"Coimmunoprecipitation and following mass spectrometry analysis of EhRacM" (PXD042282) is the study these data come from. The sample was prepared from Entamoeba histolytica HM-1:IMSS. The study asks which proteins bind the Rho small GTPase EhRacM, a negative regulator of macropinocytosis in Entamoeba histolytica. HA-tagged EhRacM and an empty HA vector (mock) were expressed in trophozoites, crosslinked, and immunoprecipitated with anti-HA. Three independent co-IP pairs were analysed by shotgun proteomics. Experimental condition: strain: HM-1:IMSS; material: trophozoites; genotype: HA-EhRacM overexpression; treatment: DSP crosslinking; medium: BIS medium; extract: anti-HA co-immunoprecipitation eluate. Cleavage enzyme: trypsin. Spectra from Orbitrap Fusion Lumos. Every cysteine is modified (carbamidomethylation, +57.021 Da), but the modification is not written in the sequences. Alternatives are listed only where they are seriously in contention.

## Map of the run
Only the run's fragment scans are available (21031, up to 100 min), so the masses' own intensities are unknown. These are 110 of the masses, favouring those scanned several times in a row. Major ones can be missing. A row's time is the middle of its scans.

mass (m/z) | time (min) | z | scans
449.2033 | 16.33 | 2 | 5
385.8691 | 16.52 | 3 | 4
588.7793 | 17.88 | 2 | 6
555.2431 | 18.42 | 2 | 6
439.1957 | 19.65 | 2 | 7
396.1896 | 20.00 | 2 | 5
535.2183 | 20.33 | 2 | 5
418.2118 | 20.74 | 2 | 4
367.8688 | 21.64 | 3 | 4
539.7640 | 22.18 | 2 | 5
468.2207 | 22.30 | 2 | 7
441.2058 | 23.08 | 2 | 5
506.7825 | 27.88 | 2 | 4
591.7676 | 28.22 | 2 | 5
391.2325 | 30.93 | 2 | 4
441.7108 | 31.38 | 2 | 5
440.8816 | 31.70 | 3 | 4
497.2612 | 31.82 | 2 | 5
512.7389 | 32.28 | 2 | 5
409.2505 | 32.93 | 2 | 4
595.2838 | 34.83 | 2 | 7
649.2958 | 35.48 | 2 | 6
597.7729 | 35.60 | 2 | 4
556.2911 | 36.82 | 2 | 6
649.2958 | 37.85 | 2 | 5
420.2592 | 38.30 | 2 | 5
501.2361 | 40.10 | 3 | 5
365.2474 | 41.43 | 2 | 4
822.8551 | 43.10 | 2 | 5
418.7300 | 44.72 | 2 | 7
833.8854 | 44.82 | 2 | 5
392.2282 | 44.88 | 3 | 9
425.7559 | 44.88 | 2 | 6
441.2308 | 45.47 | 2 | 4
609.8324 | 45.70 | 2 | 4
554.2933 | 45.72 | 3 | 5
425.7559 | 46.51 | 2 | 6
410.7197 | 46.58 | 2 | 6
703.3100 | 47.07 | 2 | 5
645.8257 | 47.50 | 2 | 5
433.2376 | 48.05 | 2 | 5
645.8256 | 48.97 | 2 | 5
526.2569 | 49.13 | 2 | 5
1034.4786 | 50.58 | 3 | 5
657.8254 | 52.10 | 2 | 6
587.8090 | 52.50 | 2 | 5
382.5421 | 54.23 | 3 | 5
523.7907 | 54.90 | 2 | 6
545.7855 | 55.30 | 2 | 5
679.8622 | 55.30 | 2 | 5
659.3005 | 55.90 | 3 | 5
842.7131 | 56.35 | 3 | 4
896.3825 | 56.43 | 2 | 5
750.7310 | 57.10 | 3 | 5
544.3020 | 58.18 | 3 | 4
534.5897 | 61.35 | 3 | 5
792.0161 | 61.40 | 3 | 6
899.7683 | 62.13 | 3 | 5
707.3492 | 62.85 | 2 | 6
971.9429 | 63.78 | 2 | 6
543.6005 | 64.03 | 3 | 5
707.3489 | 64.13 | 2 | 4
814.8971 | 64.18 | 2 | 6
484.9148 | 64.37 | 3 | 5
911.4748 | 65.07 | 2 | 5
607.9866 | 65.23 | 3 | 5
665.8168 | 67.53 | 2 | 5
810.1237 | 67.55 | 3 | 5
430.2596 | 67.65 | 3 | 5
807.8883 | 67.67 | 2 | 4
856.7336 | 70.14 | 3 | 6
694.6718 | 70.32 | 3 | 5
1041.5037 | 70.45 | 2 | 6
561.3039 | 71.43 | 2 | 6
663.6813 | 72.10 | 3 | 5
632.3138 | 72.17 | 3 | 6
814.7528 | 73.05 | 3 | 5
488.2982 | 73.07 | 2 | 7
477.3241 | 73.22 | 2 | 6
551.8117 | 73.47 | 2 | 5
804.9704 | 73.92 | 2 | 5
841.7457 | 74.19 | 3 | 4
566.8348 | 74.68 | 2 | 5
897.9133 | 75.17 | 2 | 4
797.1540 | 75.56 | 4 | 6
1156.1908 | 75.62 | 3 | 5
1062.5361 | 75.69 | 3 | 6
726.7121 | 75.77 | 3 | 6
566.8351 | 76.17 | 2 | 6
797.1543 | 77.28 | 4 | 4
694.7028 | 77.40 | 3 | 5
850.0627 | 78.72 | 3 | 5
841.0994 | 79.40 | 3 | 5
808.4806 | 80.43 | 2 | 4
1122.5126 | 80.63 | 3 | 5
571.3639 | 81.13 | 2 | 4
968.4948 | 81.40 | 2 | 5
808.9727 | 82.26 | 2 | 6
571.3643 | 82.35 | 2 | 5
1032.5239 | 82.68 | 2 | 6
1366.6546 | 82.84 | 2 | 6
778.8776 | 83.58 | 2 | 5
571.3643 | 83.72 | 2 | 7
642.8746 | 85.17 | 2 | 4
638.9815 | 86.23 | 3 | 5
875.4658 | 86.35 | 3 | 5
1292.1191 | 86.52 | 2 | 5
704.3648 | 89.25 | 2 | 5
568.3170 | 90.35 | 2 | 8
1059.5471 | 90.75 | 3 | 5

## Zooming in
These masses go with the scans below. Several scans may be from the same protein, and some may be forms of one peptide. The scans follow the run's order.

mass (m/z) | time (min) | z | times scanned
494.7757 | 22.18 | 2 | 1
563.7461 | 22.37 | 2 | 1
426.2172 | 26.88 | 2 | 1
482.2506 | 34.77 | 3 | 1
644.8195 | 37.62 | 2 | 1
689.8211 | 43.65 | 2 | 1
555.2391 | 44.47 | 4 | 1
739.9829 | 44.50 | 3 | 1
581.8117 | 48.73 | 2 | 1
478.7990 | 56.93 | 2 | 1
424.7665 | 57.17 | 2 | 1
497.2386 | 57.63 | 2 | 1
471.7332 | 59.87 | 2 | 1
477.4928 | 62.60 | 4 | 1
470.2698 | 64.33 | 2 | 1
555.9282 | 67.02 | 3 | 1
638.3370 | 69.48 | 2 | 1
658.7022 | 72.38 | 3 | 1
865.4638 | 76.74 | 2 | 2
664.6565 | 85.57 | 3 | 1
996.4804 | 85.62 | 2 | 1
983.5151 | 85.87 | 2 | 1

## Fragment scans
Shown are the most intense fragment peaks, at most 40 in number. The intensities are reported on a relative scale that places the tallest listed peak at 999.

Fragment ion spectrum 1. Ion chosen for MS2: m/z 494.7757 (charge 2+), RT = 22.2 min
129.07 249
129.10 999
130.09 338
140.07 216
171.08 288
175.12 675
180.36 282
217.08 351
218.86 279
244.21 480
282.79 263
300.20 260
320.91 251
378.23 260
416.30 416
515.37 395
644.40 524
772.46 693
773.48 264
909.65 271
Explained peaks: 175.12 y(1) +R; 416.30 y(3) +LK; 515.37 y(4) +V; 644.40 y(5) +E; 772.46 y(6) +Q; 217.08 b(2) +TD; 378.23 y(6)-NH3^2
Putative peptide: TDQEVLKR - 0.99
Source protein: Protein phosphatase family protein (EHI_179330, C4M9X3)

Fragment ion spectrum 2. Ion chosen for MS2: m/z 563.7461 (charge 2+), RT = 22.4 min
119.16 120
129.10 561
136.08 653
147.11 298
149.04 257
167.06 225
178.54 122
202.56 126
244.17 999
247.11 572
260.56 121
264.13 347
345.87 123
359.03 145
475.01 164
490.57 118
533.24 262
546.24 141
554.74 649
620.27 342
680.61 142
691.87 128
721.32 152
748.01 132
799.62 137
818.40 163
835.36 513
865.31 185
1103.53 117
Explained peaks: 147.11 y(1) +K; 244.17 y(2) +P; 533.24 y(4) +CE; 620.27 y(5) +S; 721.32 y(6) +T; 835.36 y(7) +N; 129.10 y(1)-H2O; 865.31 b(7)-H2O; 264.13 a(2); 554.74 p-H2O^2; 136.08 Imm-Y
Putative peptide: QYNTSCEPK - 0.99
Source protein: Galactose-specific adhesin 170kD subunit (EHI_077500, C4M8N3)

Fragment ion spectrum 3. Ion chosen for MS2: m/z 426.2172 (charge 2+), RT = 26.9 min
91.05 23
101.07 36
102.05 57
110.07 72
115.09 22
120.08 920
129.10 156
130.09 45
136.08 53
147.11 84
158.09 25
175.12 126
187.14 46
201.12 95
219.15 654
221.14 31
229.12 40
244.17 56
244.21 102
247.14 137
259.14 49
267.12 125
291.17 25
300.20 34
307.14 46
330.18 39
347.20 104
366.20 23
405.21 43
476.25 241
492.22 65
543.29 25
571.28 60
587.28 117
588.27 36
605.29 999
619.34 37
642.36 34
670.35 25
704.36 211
Explained peaks: 175.12 y(1) +R; 347.20 y(3) +AT; 476.25 y(4) +E; 605.29 y(5) +E; 704.36 y(6) +V; 247.14 b(2) +FV; 158.09 y(1)-NH3; 259.14 y(2)-NH3; 330.18 y(3)-NH3; 587.28 y(5)-H2O; 219.15 a(2); 201.12 internal-VE-CO; 229.12 internal-VE; 102.05 Imm-E; 120.08 Imm-F
Putative peptide: FVEEATR - 0.99
Source protein: Serine protease inhibitor, putative (EHI_119330, C4M4Y1)

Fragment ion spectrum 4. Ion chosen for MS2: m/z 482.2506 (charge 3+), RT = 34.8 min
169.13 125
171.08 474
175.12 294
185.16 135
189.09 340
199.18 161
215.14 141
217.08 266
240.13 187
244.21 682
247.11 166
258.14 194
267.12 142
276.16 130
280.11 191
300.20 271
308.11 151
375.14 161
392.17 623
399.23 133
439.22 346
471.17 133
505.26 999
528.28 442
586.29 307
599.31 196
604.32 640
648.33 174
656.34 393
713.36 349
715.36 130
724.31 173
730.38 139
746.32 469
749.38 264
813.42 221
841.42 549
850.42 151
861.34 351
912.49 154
Explained peaks: 175.12 y(1) +R; 392.17 y(3) +CG; 505.26 y(4) +I; 604.32 y(5) +V; 399.23 b(3) +RIE; 528.28 b(4) +E; 599.31 b(5) +A; 656.34 b(6) +G; 713.36 b(7) +G; 841.42 b(8) +Q; 375.14 y(3)-NH3; 715.36 y(6)-NH3; 813.42 a(8)
Putative peptide: RIEEAGGQVICGR - 0.99
Source protein: Protein phosphatase family protein (EHI_179330, C4M9X3)
Apparently also in the isolation window: TDCFYEK [z=2] - 217.08 b(2); 276.16 y(2); 439.22 y(3); 586.29 y(4); 746.32 y(5); 861.34 y(6)

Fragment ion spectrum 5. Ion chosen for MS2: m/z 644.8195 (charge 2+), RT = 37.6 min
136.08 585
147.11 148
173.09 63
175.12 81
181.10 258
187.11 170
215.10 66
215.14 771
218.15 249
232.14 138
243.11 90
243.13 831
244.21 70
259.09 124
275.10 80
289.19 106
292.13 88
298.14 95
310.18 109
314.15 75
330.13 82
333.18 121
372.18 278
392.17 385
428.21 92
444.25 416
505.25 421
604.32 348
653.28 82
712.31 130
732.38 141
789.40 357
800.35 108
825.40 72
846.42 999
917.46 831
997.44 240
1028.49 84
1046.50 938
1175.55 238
Relative to scan 4, the neutral mass is about 156.11 Da lighter. The peaks in common include scan 4's y(1), y(3), y(4) and y(5). Moved by the same mass: scan 4's b(3) to 243.13 (b(2) here), b(4) to 372.18 (b(3) here).
Explained peaks: 175.12 y(1) +R; 232.14 y(2) +G; 392.17 y(3) +C; 505.25 y(4) +I; 604.32 y(5) +V; 732.38 y(6) +Q; 789.40 y(7) +G; 846.42 y(8) +G; 917.46 y(9) +A; 1046.50 y(10) +E; 1175.55 y(11) +E; 243.13 b(2) +IE; 372.18 b(3) +E; 1028.49 y(10)-H2O; 215.14 a(2); 243.11 internal-GGQ; 259.09 internal-EE; 314.15 internal-AGGQ; 330.13 internal-EEA
Putative peptide: IEEAGGQVICGR - 0.99
Source protein: Protein phosphatase family protein (EHI_179330, C4M9X3)

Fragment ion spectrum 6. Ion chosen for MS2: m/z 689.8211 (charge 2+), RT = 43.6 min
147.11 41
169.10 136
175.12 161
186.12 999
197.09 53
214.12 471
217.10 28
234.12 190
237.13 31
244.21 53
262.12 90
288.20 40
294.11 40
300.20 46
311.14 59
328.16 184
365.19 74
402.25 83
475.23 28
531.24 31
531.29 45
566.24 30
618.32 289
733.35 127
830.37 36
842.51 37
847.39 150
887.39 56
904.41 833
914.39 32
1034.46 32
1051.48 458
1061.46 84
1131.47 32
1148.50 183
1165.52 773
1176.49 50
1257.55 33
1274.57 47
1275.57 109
Explained peaks: 175.12 y(1) +R; 288.20 y(2) +I; 402.25 y(3) +N; 531.29 y(4) +E; 618.32 y(5) +S; 733.35 y(6) +D; 847.39 y(7) +N; 904.41 y(8) +G; 1051.48 y(9) +F; 1165.52 y(10) +N; 214.12 b(2) +NV; 328.16 b(3) +N; 475.23 b(4) +F; 830.37 y(7)-NH3; 887.39 y(8)-NH3; 1034.46 y(9)-NH3; 1148.50 y(10)-NH3; 197.09 b(2)-NH3; 311.14 b(3)-NH3; 186.12 a(2); 234.12 internal-NF-CO; 262.12 internal-NF
Putative peptide: NVNFGNDSENIR - 0.99
Source protein: Serine protease inhibitor, putative (EHI_119330, C4M4Y1)

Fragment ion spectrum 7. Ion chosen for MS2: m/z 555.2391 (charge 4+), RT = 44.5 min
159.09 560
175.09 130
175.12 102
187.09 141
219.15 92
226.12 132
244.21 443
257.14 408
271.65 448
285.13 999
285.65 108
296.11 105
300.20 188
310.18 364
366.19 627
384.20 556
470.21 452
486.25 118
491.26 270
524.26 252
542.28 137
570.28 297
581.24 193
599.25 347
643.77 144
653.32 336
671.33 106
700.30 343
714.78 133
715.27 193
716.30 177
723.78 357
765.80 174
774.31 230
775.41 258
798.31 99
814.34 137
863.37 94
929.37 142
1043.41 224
Explained peaks: 310.18 y(2) +YK; 470.21 y(3) +C; 599.25 y(4) +E; 700.30 y(5) +T; 814.34 y(6) +N; 929.37 y(7) +D; 1043.41 y(8) +N; 643.77 y(10)^2 +DK; 723.78 y(11)^2 +C; 774.31 y(12)^2 +T; 285.13 b(2) +HF; 384.20 b(3) +V; 570.28 b(4) +W; 285.65 b(4)^2; 671.33 b(5) +T; 581.24 y(4)-H2O; 714.78 y(11)-H2O^2; 715.27 y(11)-NH3^2; 765.80 y(12)-NH3^2; 366.19 b(3)-H2O; 653.32 b(5)-H2O; 257.14 a(2); 542.28 a(4); 159.09 Imm-W
Putative peptide: HFVWTTCDKNDNTECYK - 0.99
Source protein: Galactose-specific adhesin 170kD subunit (EHI_077500, C4M8N3)

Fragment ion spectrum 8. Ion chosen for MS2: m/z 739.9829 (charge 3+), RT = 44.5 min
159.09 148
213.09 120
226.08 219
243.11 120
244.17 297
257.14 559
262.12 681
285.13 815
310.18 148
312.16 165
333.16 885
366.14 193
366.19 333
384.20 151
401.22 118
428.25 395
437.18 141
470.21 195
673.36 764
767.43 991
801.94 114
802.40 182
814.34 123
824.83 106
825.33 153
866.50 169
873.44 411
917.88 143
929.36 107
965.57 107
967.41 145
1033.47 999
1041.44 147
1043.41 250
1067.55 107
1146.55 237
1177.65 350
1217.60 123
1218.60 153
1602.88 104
The same neutral mass as scan 7, in a different charge state and at about the same time. Shared peaks include that scan's b(2), b(3), y(2), y(3), y(6), y(7) and y(8).
Explained peaks: 310.18 y(2) +YK; 470.21 y(3) +C; 814.34 y(6) +NTE; 929.36 y(7) +D; 1043.41 y(8) +N; 824.83 y(13)^2; 917.88 y(14)^2 +W; 967.41 y(15)^2 +V; 285.13 b(2) +HF; 384.20 b(3) +V; 366.19 b(3)-H2O; 257.14 a(2); 159.09 Imm-W; 825.33 y(13)^2 M+1
Putative peptide: HFVWTTCDKNDNTECYK - 0.99
Source protein: Galactose-specific adhesin 170kD subunit (EHI_077500, C4M8N3)
Apparently also in the isolation window: FNAICAEPQTTAR [z=2] - 262.12 b(2); 333.16 b(3); 673.36 y(6); 802.40 y(7); 873.44 y(8); 1033.47 y(9); 1146.55 y(10); 1217.60 y(11)

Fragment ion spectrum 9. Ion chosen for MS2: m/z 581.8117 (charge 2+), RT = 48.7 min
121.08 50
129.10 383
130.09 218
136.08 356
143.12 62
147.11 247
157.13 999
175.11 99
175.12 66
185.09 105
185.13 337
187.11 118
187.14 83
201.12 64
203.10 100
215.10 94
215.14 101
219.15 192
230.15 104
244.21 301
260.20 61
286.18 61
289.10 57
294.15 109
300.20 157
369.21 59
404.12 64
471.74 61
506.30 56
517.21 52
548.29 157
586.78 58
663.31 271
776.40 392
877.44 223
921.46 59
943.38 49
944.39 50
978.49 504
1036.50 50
Explained peaks: 147.11 y(1) +K; 260.20 y(2) +L; 548.29 y(4) +CQ; 663.31 y(5) +D; 776.40 y(6) +L; 877.44 y(7) +T; 978.49 y(8) +T; 185.13 b(2) +AI; 286.18 b(3) +T; 129.10 y(1)-H2O; 130.09 y(1)-NH3; 369.21 b(4)-H2O; 157.13 a(2); 175.11 internal-TT-CO; 185.09 internal-TT-H2O; 187.14 internal-IT-CO; 203.10 internal-TT; 215.14 internal-IT; 289.10 internal-CQ; 404.12 internal-DCQ; 517.21 internal-LDCQ
Putative peptide: AITTLDCQLK - 0.99
Source protein: Serine protease inhibitor, putative (EHI_119330, C4M4Y1)

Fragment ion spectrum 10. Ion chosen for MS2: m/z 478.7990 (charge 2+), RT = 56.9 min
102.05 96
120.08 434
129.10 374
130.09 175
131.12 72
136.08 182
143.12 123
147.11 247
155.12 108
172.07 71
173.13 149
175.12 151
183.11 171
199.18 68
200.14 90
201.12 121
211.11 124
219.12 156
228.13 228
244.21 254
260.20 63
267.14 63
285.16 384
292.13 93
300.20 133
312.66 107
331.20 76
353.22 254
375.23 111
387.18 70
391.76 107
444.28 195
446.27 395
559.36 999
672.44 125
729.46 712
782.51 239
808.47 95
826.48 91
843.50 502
Explained peaks: 175.12 y(1) +R; 375.23 y(3) +IS; 446.27 y(4) +A; 559.36 y(5) +L; 672.44 y(6) +I; 729.46 y(7) +G; 843.50 y(8) +N; 228.13 b(2) +IN; 285.16 b(3) +G; 826.48 y(8)-NH3; 211.11 b(2)-NH3; 267.14 b(3)-H2O; 200.14 a(2); 172.07 internal-NG; 173.13 internal-IS-CO; 183.11 internal-IS-H2O; 201.12 internal-IS
Putative peptide: INGILAISR - 0.99
Source protein: Protein phosphatase family protein (EHI_179330, C4M9X3)

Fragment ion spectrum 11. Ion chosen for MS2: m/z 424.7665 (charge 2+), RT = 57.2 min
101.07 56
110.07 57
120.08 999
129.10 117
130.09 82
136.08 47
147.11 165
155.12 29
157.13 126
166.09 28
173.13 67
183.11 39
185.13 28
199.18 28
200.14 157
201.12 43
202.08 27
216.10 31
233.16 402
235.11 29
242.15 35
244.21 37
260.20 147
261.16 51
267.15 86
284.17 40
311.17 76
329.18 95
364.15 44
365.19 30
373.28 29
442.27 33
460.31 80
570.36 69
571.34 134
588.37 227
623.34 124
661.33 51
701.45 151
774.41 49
Explained peaks: 147.11 y(1) +K; 260.20 y(2) +I; 373.28 y(3) +I; 460.31 y(4) +S; 588.37 y(5) +Q; 701.45 y(6) +L; 261.16 b(2) +FL; 129.10 y(1)-H2O; 130.09 y(1)-NH3; 570.36 y(5)-H2O; 571.34 y(5)-NH3; 233.16 a(2); 173.13 internal-SI-CO; 183.11 internal-SI-H2O; 201.12 internal-SI; 216.10 internal-QS; 242.15 internal-LQ; 311.17 internal-LQS-H2O; 329.18 internal-LQS; 442.27 internal-LQSI; 101.07 Imm-Q; 120.08 Imm-F
Putative peptide: FLQSIIK - 0.99
Source protein: Serine protease inhibitor, putative (EHI_119330, C4M4Y1)

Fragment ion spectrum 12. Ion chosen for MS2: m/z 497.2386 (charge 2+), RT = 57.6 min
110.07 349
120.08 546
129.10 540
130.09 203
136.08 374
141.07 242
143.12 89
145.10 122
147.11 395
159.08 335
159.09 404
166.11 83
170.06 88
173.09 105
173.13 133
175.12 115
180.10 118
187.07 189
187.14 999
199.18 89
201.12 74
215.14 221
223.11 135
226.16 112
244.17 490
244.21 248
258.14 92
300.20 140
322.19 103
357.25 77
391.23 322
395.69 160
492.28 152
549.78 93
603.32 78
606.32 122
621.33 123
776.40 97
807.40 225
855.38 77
Explained peaks: 147.11 y(1) +K; 391.23 y(3) +PF; 492.28 y(4) +T; 621.33 y(5) +E; 807.40 y(6) +W; 187.07 b(2) +GE; 129.10 y(1)-H2O; 130.09 y(1)-NH3; 603.32 y(5)-H2O; 395.69 y(6)-NH3^2; 159.08 a(2); 120.08 Imm-F; 159.09 Imm-W
Putative peptide: GEWETPFK - 0.95 or GEWETFPK - 0.05
Source protein: Serine protease inhibitor, putative (EHI_119330, C4M4Y1)

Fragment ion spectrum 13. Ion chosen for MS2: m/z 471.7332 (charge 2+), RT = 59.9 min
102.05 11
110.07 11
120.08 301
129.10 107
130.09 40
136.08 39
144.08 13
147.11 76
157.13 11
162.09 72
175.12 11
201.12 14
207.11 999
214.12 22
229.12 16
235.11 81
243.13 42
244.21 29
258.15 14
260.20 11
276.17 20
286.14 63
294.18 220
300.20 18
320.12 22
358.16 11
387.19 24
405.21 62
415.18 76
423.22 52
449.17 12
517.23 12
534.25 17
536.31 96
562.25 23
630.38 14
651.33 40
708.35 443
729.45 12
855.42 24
Explained peaks: 147.11 y(1) +K; 294.18 y(2) +F; 423.22 y(3) +E; 536.31 y(4) +I; 651.33 y(5) +D; 708.35 y(6) +G; 855.42 y(7) +F; 235.11 b(2) +SF; 129.10 y(1)-H2O; 130.09 y(1)-NH3; 276.17 y(2)-H2O; 405.21 y(3)-H2O; 207.11 a(2); 201.12 internal-DI-CO; 229.12 internal-DI; 243.13 internal-IE; 286.14 internal-GDI; 320.12 internal-FGD; 358.16 internal-DIE; 415.18 internal-GDIE; 102.05 Imm-E; 120.08 Imm-F
Putative peptide: SFGDIEFK - 0.99
Source protein: Protein phosphatase family protein (EHI_179330, C4M9X3)

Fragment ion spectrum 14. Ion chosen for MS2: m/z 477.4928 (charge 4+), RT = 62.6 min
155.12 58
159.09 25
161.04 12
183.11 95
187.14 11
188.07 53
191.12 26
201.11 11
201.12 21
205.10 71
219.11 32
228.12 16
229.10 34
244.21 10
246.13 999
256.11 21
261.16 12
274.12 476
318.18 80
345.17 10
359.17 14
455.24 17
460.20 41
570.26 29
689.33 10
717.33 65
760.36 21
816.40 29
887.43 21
Explained peaks: 261.16 y(3) +GGK; 455.24 y(5) +GH; 570.26 y(6) +D; 717.33 y(7) +F; 359.17 y(7)^2; 816.40 y(8) +V; 887.43 y(9) +A; 689.33 b(6); 345.17 b(6)^2; 760.36 b(7) +A
Putative peptide: IKGDQM(ox)ALFAVFDGHGGK - 0.90
Source protein: Protein phosphatase family protein (EHI_179330, C4M9X3)

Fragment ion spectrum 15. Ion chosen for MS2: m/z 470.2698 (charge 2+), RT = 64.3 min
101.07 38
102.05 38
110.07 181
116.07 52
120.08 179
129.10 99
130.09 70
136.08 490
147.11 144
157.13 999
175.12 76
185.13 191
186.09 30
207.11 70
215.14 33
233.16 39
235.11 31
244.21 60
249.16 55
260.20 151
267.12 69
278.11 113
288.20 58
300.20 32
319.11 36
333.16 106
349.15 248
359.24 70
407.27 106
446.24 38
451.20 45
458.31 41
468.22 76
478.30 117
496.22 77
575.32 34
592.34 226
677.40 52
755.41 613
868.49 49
Explained peaks: 147.11 y(1) +K; 260.20 y(2) +L; 407.27 y(3) +F; 478.30 y(4) +A; 592.34 y(5) +N; 755.41 y(6) +Y; 868.49 y(7) +L; 185.13 b(2) +AL; 129.10 y(1)-H2O; 130.09 y(1)-NH3; 575.32 y(5)-NH3; 157.13 a(2); 186.09 internal-NA; 278.11 internal-YN; 333.16 internal-NAF; 349.15 internal-YNA; 446.24 internal-NAFL; 496.22 internal-YNAF; 120.08 Imm-F; 136.08 Imm-Y
Putative peptide: ALYNAFLK - 0.99
Source protein: Protein phosphatase family protein (EHI_179330, C4M9X3)

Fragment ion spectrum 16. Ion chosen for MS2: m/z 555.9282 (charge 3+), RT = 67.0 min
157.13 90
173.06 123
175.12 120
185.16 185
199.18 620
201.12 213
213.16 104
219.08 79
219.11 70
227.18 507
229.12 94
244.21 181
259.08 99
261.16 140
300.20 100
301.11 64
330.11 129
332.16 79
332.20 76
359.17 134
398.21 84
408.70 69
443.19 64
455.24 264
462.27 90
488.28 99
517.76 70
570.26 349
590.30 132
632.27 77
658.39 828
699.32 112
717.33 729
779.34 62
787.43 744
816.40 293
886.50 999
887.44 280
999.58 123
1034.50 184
Relative to scan 14, the neutral mass is about 241.18 Da lighter. Shared peaks include that scan's y(3), y(5), y(6), y(7), y(7)^2, y(8) and y(9).
Explained peaks: 261.16 y(3) +GGK; 398.21 y(4) +H; 455.24 y(5) +G; 570.26 y(6) +D; 717.33 y(7) +F; 359.17 y(7)^2; 816.40 y(8) +V; 408.70 y(8)^2; 887.44 y(9) +A; 1034.50 y(10) +F; 517.76 y(10)^2; 173.06 b(2) +GD; 301.11 b(3) +Q; 632.27 b(6) +M(ox)AL; 779.34 b(7) +F; 699.32 y(7)-H2O; 332.16 internal-M(ox)AL; 332.20 internal-ALF
Putative peptide: GDQM(ox)ALFAVFDGHGGK - 0.99
Source protein: Protein phosphatase family protein (EHI_179330, C4M9X3)
Apparently also in the isolation window: LLVEGIELAR [z=2] - 175.12 y(1); 227.18 b(2); 488.28 y(4); 658.39 y(6); 787.43 y(7); 886.50 y(8); 999.58 y(9)

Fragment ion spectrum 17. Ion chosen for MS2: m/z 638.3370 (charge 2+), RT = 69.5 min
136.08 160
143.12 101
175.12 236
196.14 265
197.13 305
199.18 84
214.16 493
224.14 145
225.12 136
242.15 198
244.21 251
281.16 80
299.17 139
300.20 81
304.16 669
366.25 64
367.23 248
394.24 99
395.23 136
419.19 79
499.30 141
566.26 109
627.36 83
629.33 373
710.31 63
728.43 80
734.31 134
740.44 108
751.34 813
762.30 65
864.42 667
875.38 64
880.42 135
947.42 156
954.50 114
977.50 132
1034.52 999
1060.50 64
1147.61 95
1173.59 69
Explained peaks: 175.12 y(1) +R; 304.16 y(2) +E; 419.19 y(3) +D; 566.26 y(4) +F; 751.34 y(6) +NA; 864.42 y(7) +I; 977.50 y(8) +L; 1034.52 y(9) +G; 1147.61 y(10) +L; 242.15 b(2) +QL; 299.17 b(3) +G; 734.31 y(6)-NH3; 224.14 b(2)-H2O; 225.12 b(2)-NH3; 281.16 b(3)-H2O; 394.24 b(4)-H2O; 395.23 b(4)-NH3; 954.50 b(9)-H2O; 214.16 a(2); 629.33 p-H2O^2
Putative peptide: QLGLINAFDER - 0.99
Source protein: Serine protease inhibitor, putative (EHI_119330, C4M4Y1)

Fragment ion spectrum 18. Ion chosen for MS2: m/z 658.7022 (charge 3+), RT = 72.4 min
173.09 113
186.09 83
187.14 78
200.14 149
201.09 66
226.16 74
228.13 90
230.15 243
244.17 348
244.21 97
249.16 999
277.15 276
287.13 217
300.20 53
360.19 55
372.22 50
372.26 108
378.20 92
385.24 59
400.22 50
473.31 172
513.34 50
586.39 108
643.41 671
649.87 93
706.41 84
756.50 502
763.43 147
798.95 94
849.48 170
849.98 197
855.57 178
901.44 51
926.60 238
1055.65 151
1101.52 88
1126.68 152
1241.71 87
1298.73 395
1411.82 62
Explained peaks: 244.17 y(2) +PK; 372.26 y(3) +K; 473.31 y(4) +T; 586.39 y(5) +I; 643.41 y(6) +G; 756.50 y(7) +L; 855.57 y(8) +V; 926.60 y(9) +A; 1055.65 y(10) +E; 1126.68 y(11) +A; 1241.71 y(12) +D; 1298.73 y(13) +G; 649.87 y(13)^2; 1411.82 y(14) +L; 706.41 y(14)^2; 763.43 y(15)^2 +N; 798.95 y(16)^2 +A; 849.48 y(17)^2 +T; 277.15 b(2) +LY; 378.20 b(3) +T; 226.16 y(2)-H2O; 360.19 b(3)-H2O; 901.44 b(9)-H2O; 1101.52 b(11)-H2O; 249.16 a(2); 173.09 internal-TA; 186.09 internal-AN; 200.14 internal-NL-CO; 201.09 internal-AE; 228.13 internal-NL; 230.15 internal-TK; 287.13 internal-TAN; 385.24 internal-LGIT; 400.22 internal-TANL; 849.98 y(17)^2 M+1
Putative peptide: LYTANLGDAEAVLGITKPK - 0.99
Source protein: Protein phosphatase family protein (EHI_179330, C4M9X3)

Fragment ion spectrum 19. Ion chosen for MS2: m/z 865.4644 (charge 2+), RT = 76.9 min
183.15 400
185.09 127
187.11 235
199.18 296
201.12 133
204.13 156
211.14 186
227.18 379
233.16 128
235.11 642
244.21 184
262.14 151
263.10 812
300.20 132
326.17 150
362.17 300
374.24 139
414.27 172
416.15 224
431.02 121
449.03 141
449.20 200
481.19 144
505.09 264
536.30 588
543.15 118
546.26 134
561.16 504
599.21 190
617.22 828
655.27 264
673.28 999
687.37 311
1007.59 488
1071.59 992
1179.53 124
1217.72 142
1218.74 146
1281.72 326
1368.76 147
Explained peaks: 204.13 y(2) +GK; 414.27 y(4) +PI; 1071.59 y(10); 536.30 y(10)^2; 1281.72 y(12) +PI; 1368.76 y(13) +S; 263.10 b(2) +DF; 362.17 b(3) +V; 449.20 b(4) +S; 546.26 b(5) +P; 187.11 y(2)-NH3; 1007.59 y(10)-CH4SO; 1217.72 y(12)-CH4SO; 235.11 a(2); 1218.74 y(12)-CH4SO M+1
Putative peptide: DFVSPIPALQM(ox)TPIGK - 0.90
Source protein: Protein phosphatase family protein (EHI_179330, C4M9X3)

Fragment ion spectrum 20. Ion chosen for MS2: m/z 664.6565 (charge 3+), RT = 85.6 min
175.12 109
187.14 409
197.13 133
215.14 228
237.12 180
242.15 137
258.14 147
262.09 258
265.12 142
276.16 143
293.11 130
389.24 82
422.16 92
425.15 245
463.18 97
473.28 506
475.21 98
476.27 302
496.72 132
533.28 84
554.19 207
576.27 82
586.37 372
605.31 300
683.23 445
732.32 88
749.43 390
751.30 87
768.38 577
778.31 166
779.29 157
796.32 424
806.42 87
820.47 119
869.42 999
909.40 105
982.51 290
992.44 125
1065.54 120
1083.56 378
Explained peaks: 276.16 y(2) +EK; 389.24 y(3) +I; 476.27 y(4) +S; 605.31 y(5) +E; 768.38 y(6) +Y; 869.42 y(7) +T; 982.51 y(8) +L; 1083.56 y(9) +T; 262.09 b(2) +M(ox)N; 425.15 b(3) +Y; 554.19 b(4) +E; 683.23 b(5) +E; 796.32 b(6) +L; 909.40 b(7) +I; 258.14 y(2)-H2O; 1065.54 y(9)-H2O; 533.28 y(9)-H2O^2; 732.32 b(6)-CH4SO; 778.31 b(6)-H2O; 779.29 b(6)-NH3; 992.44 b(8)-H2O; 187.14 internal-IT-CO; 197.13 internal-IT-H2O; 215.14 internal-IT; 237.12 internal-TY-CO; 265.12 internal-TY; 293.11 internal-YE; 422.16 internal-YEE
Putative peptide: M(ox)NYEELITLTYESIEK - 0.99
Source protein: Protein phosphatase family protein (EHI_179330, C4M9X3)

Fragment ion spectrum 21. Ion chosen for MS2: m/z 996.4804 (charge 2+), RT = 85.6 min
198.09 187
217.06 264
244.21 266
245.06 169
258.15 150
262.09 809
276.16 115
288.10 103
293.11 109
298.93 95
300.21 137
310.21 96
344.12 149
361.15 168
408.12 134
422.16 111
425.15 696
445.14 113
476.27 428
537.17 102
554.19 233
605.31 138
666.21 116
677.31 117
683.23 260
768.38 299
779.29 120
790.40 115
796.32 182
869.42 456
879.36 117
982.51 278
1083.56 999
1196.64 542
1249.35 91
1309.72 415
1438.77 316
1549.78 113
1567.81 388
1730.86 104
Same neutral mass as scan 20, in a different charge state and at about the same time. Shared peaks include scan 20's b(6), y(2), y(4), y(5), y(6), y(7), y(8) and y(9).
Explained peaks: 276.16 y(2) +EK; 476.27 y(4) +SI; 605.31 y(5) +E; 768.38 y(6) +Y; 869.42 y(7) +T; 982.51 y(8) +L; 1083.56 y(9) +T; 1196.64 y(10) +I; 1309.72 y(11) +L; 1438.77 y(12) +E; 1567.81 y(13) +E; 1730.86 y(14) +Y; 262.09 b(2) +M(ox)N; 425.15 b(3) +Y; 554.19 b(4) +E; 683.23 b(5) +E; 796.32 b(6) +L; 258.15 y(2)-H2O; 1549.78 y(13)-H2O; 198.09 b(2)-CH4SO; 245.06 b(2)-NH3; 361.15 b(3)-CH4SO; 408.12 b(3)-NH3; 537.17 b(4)-NH3; 666.21 b(5)-NH3; 779.29 b(6)-NH3; 293.11 internal-YE; 422.16 internal-YEE
Putative peptide: M(ox)NYEELITLTYESIEK - 0.99
Source protein: Protein phosphatase family protein (EHI_179330, C4M9X3)

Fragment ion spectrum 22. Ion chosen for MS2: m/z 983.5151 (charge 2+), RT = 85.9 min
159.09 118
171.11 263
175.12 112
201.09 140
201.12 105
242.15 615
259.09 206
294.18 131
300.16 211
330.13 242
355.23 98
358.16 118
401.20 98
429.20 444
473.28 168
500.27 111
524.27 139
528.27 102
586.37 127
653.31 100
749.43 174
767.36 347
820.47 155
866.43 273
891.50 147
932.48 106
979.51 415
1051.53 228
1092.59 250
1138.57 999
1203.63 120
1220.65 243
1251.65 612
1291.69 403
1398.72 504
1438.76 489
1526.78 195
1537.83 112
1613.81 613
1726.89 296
Explained peaks: 294.18 y(2) +FK; 524.27 y(4) +TE; 653.31 y(5) +E; 767.36 y(6) +N; 866.43 y(7) +V; 979.51 y(8) +L; 1092.59 y(9) +I; 1220.65 y(10) +Q; 1291.69 y(11) +A; 1438.76 y(12) +F; 1537.83 y(13) +V; 171.11 b(2) +VA; 300.16 b(3) +E; 429.20 b(4) +E; 528.27 b(5) +V; 1203.63 y(10)-NH3; 1526.78 b(14)-NH3; 401.20 a(4); 500.27 a(5); 201.09 internal-AE; 242.15 internal-QI; 259.09 internal-EE; 330.13 internal-AEE; 355.23 internal-QIL; 358.16 internal-EEV
Putative peptide: VAEEVFAQILVNETEFK - 0.99
Source protein: Protein phosphatase family protein (EHI_179330, C4M9X3)

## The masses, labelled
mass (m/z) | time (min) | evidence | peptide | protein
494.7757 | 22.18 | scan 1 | TDQEVLKR | Protein phosphatase family protein (C4M9X3)
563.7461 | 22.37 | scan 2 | QYNTSCEPK | Galactose-specific adhesin 170kD subunit (C4M8N3)
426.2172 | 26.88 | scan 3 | FVEEATR | Serine protease inhibitor, putative (C4M4Y1)
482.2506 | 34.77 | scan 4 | RIEEAGGQVICGR | Protein phosphatase family protein (C4M9X3)
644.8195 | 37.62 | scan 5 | IEEAGGQVICGR | Protein phosphatase family protein (C4M9X3)
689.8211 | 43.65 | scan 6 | NVNFGNDSENIR | Serine protease inhibitor, putative (C4M4Y1)
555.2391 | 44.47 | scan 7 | HFVWTTCDKNDNTECYK | Galactose-specific adhesin 170kD subunit (C4M8N3)
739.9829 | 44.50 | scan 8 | HFVWTTCDKNDNTECYK | Galactose-specific adhesin 170kD subunit (C4M8N3)
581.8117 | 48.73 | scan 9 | AITTLDCQLK | Serine protease inhibitor, putative (C4M4Y1)
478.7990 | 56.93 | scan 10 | INGILAISR | Protein phosphatase family protein (C4M9X3)
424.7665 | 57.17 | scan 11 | FLQSIIK | Serine protease inhibitor, putative (C4M4Y1)
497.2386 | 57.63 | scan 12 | GEWETPFK | Serine protease inhibitor, putative (C4M4Y1)
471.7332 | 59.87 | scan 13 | SFGDIEFK | Protein phosphatase family protein (C4M9X3)
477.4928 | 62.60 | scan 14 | IKGDQM(ox)ALFAVFDGHGGK | Protein phosphatase family protein (C4M9X3)
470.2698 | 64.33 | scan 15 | ALYNAFLK | Protein phosphatase family protein (C4M9X3)
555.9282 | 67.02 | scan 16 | GDQM(ox)ALFAVFDGHGGK | Protein phosphatase family protein (C4M9X3)
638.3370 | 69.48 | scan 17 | QLGLINAFDER | Serine protease inhibitor, putative (C4M4Y1)
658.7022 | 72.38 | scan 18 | LYTANLGDAEAVLGITKPK | Protein phosphatase family protein (C4M9X3)
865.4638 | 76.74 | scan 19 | DFVSPIPALQM(ox)TPIGK | Protein phosphatase family protein (C4M9X3)
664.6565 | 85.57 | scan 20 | M(ox)NYEELITLTYESIEK | Protein phosphatase family protein (C4M9X3)
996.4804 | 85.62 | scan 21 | M(ox)NYEELITLTYESIEK | Protein phosphatase family protein (C4M9X3)
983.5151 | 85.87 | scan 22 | VAEEVFAQILVNETEFK | Protein phosphatase family protein (C4M9X3)

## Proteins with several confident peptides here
- Scans 1, 4, 5, 10, 13, 14, 15, 16, 18, 19, 20, 21 and 22: 12 peptides of Protein phosphatase family protein (EHI_179330, C4M9X3). These scans cover residues 39-56, 61-77, 84-99, 121-139, 162-191, 200-215 and 231-246 of its 282 residues.
- Scans 2, 7 and 8: 2 peptides of Galactose-specific adhesin 170kD subunit (EHI_077500, C4M8N3). These scans cover residues 63-79 and 465-473 of its 1291 residues.
- Scans 3, 6, 9, 11, 12 and 17: 6 peptides of Serine protease inhibitor, putative (EHI_119330, C4M4Y1). These scans cover residues 75-81, 112-133, 139-145, 173-180 and 280-290 of its 371 residues.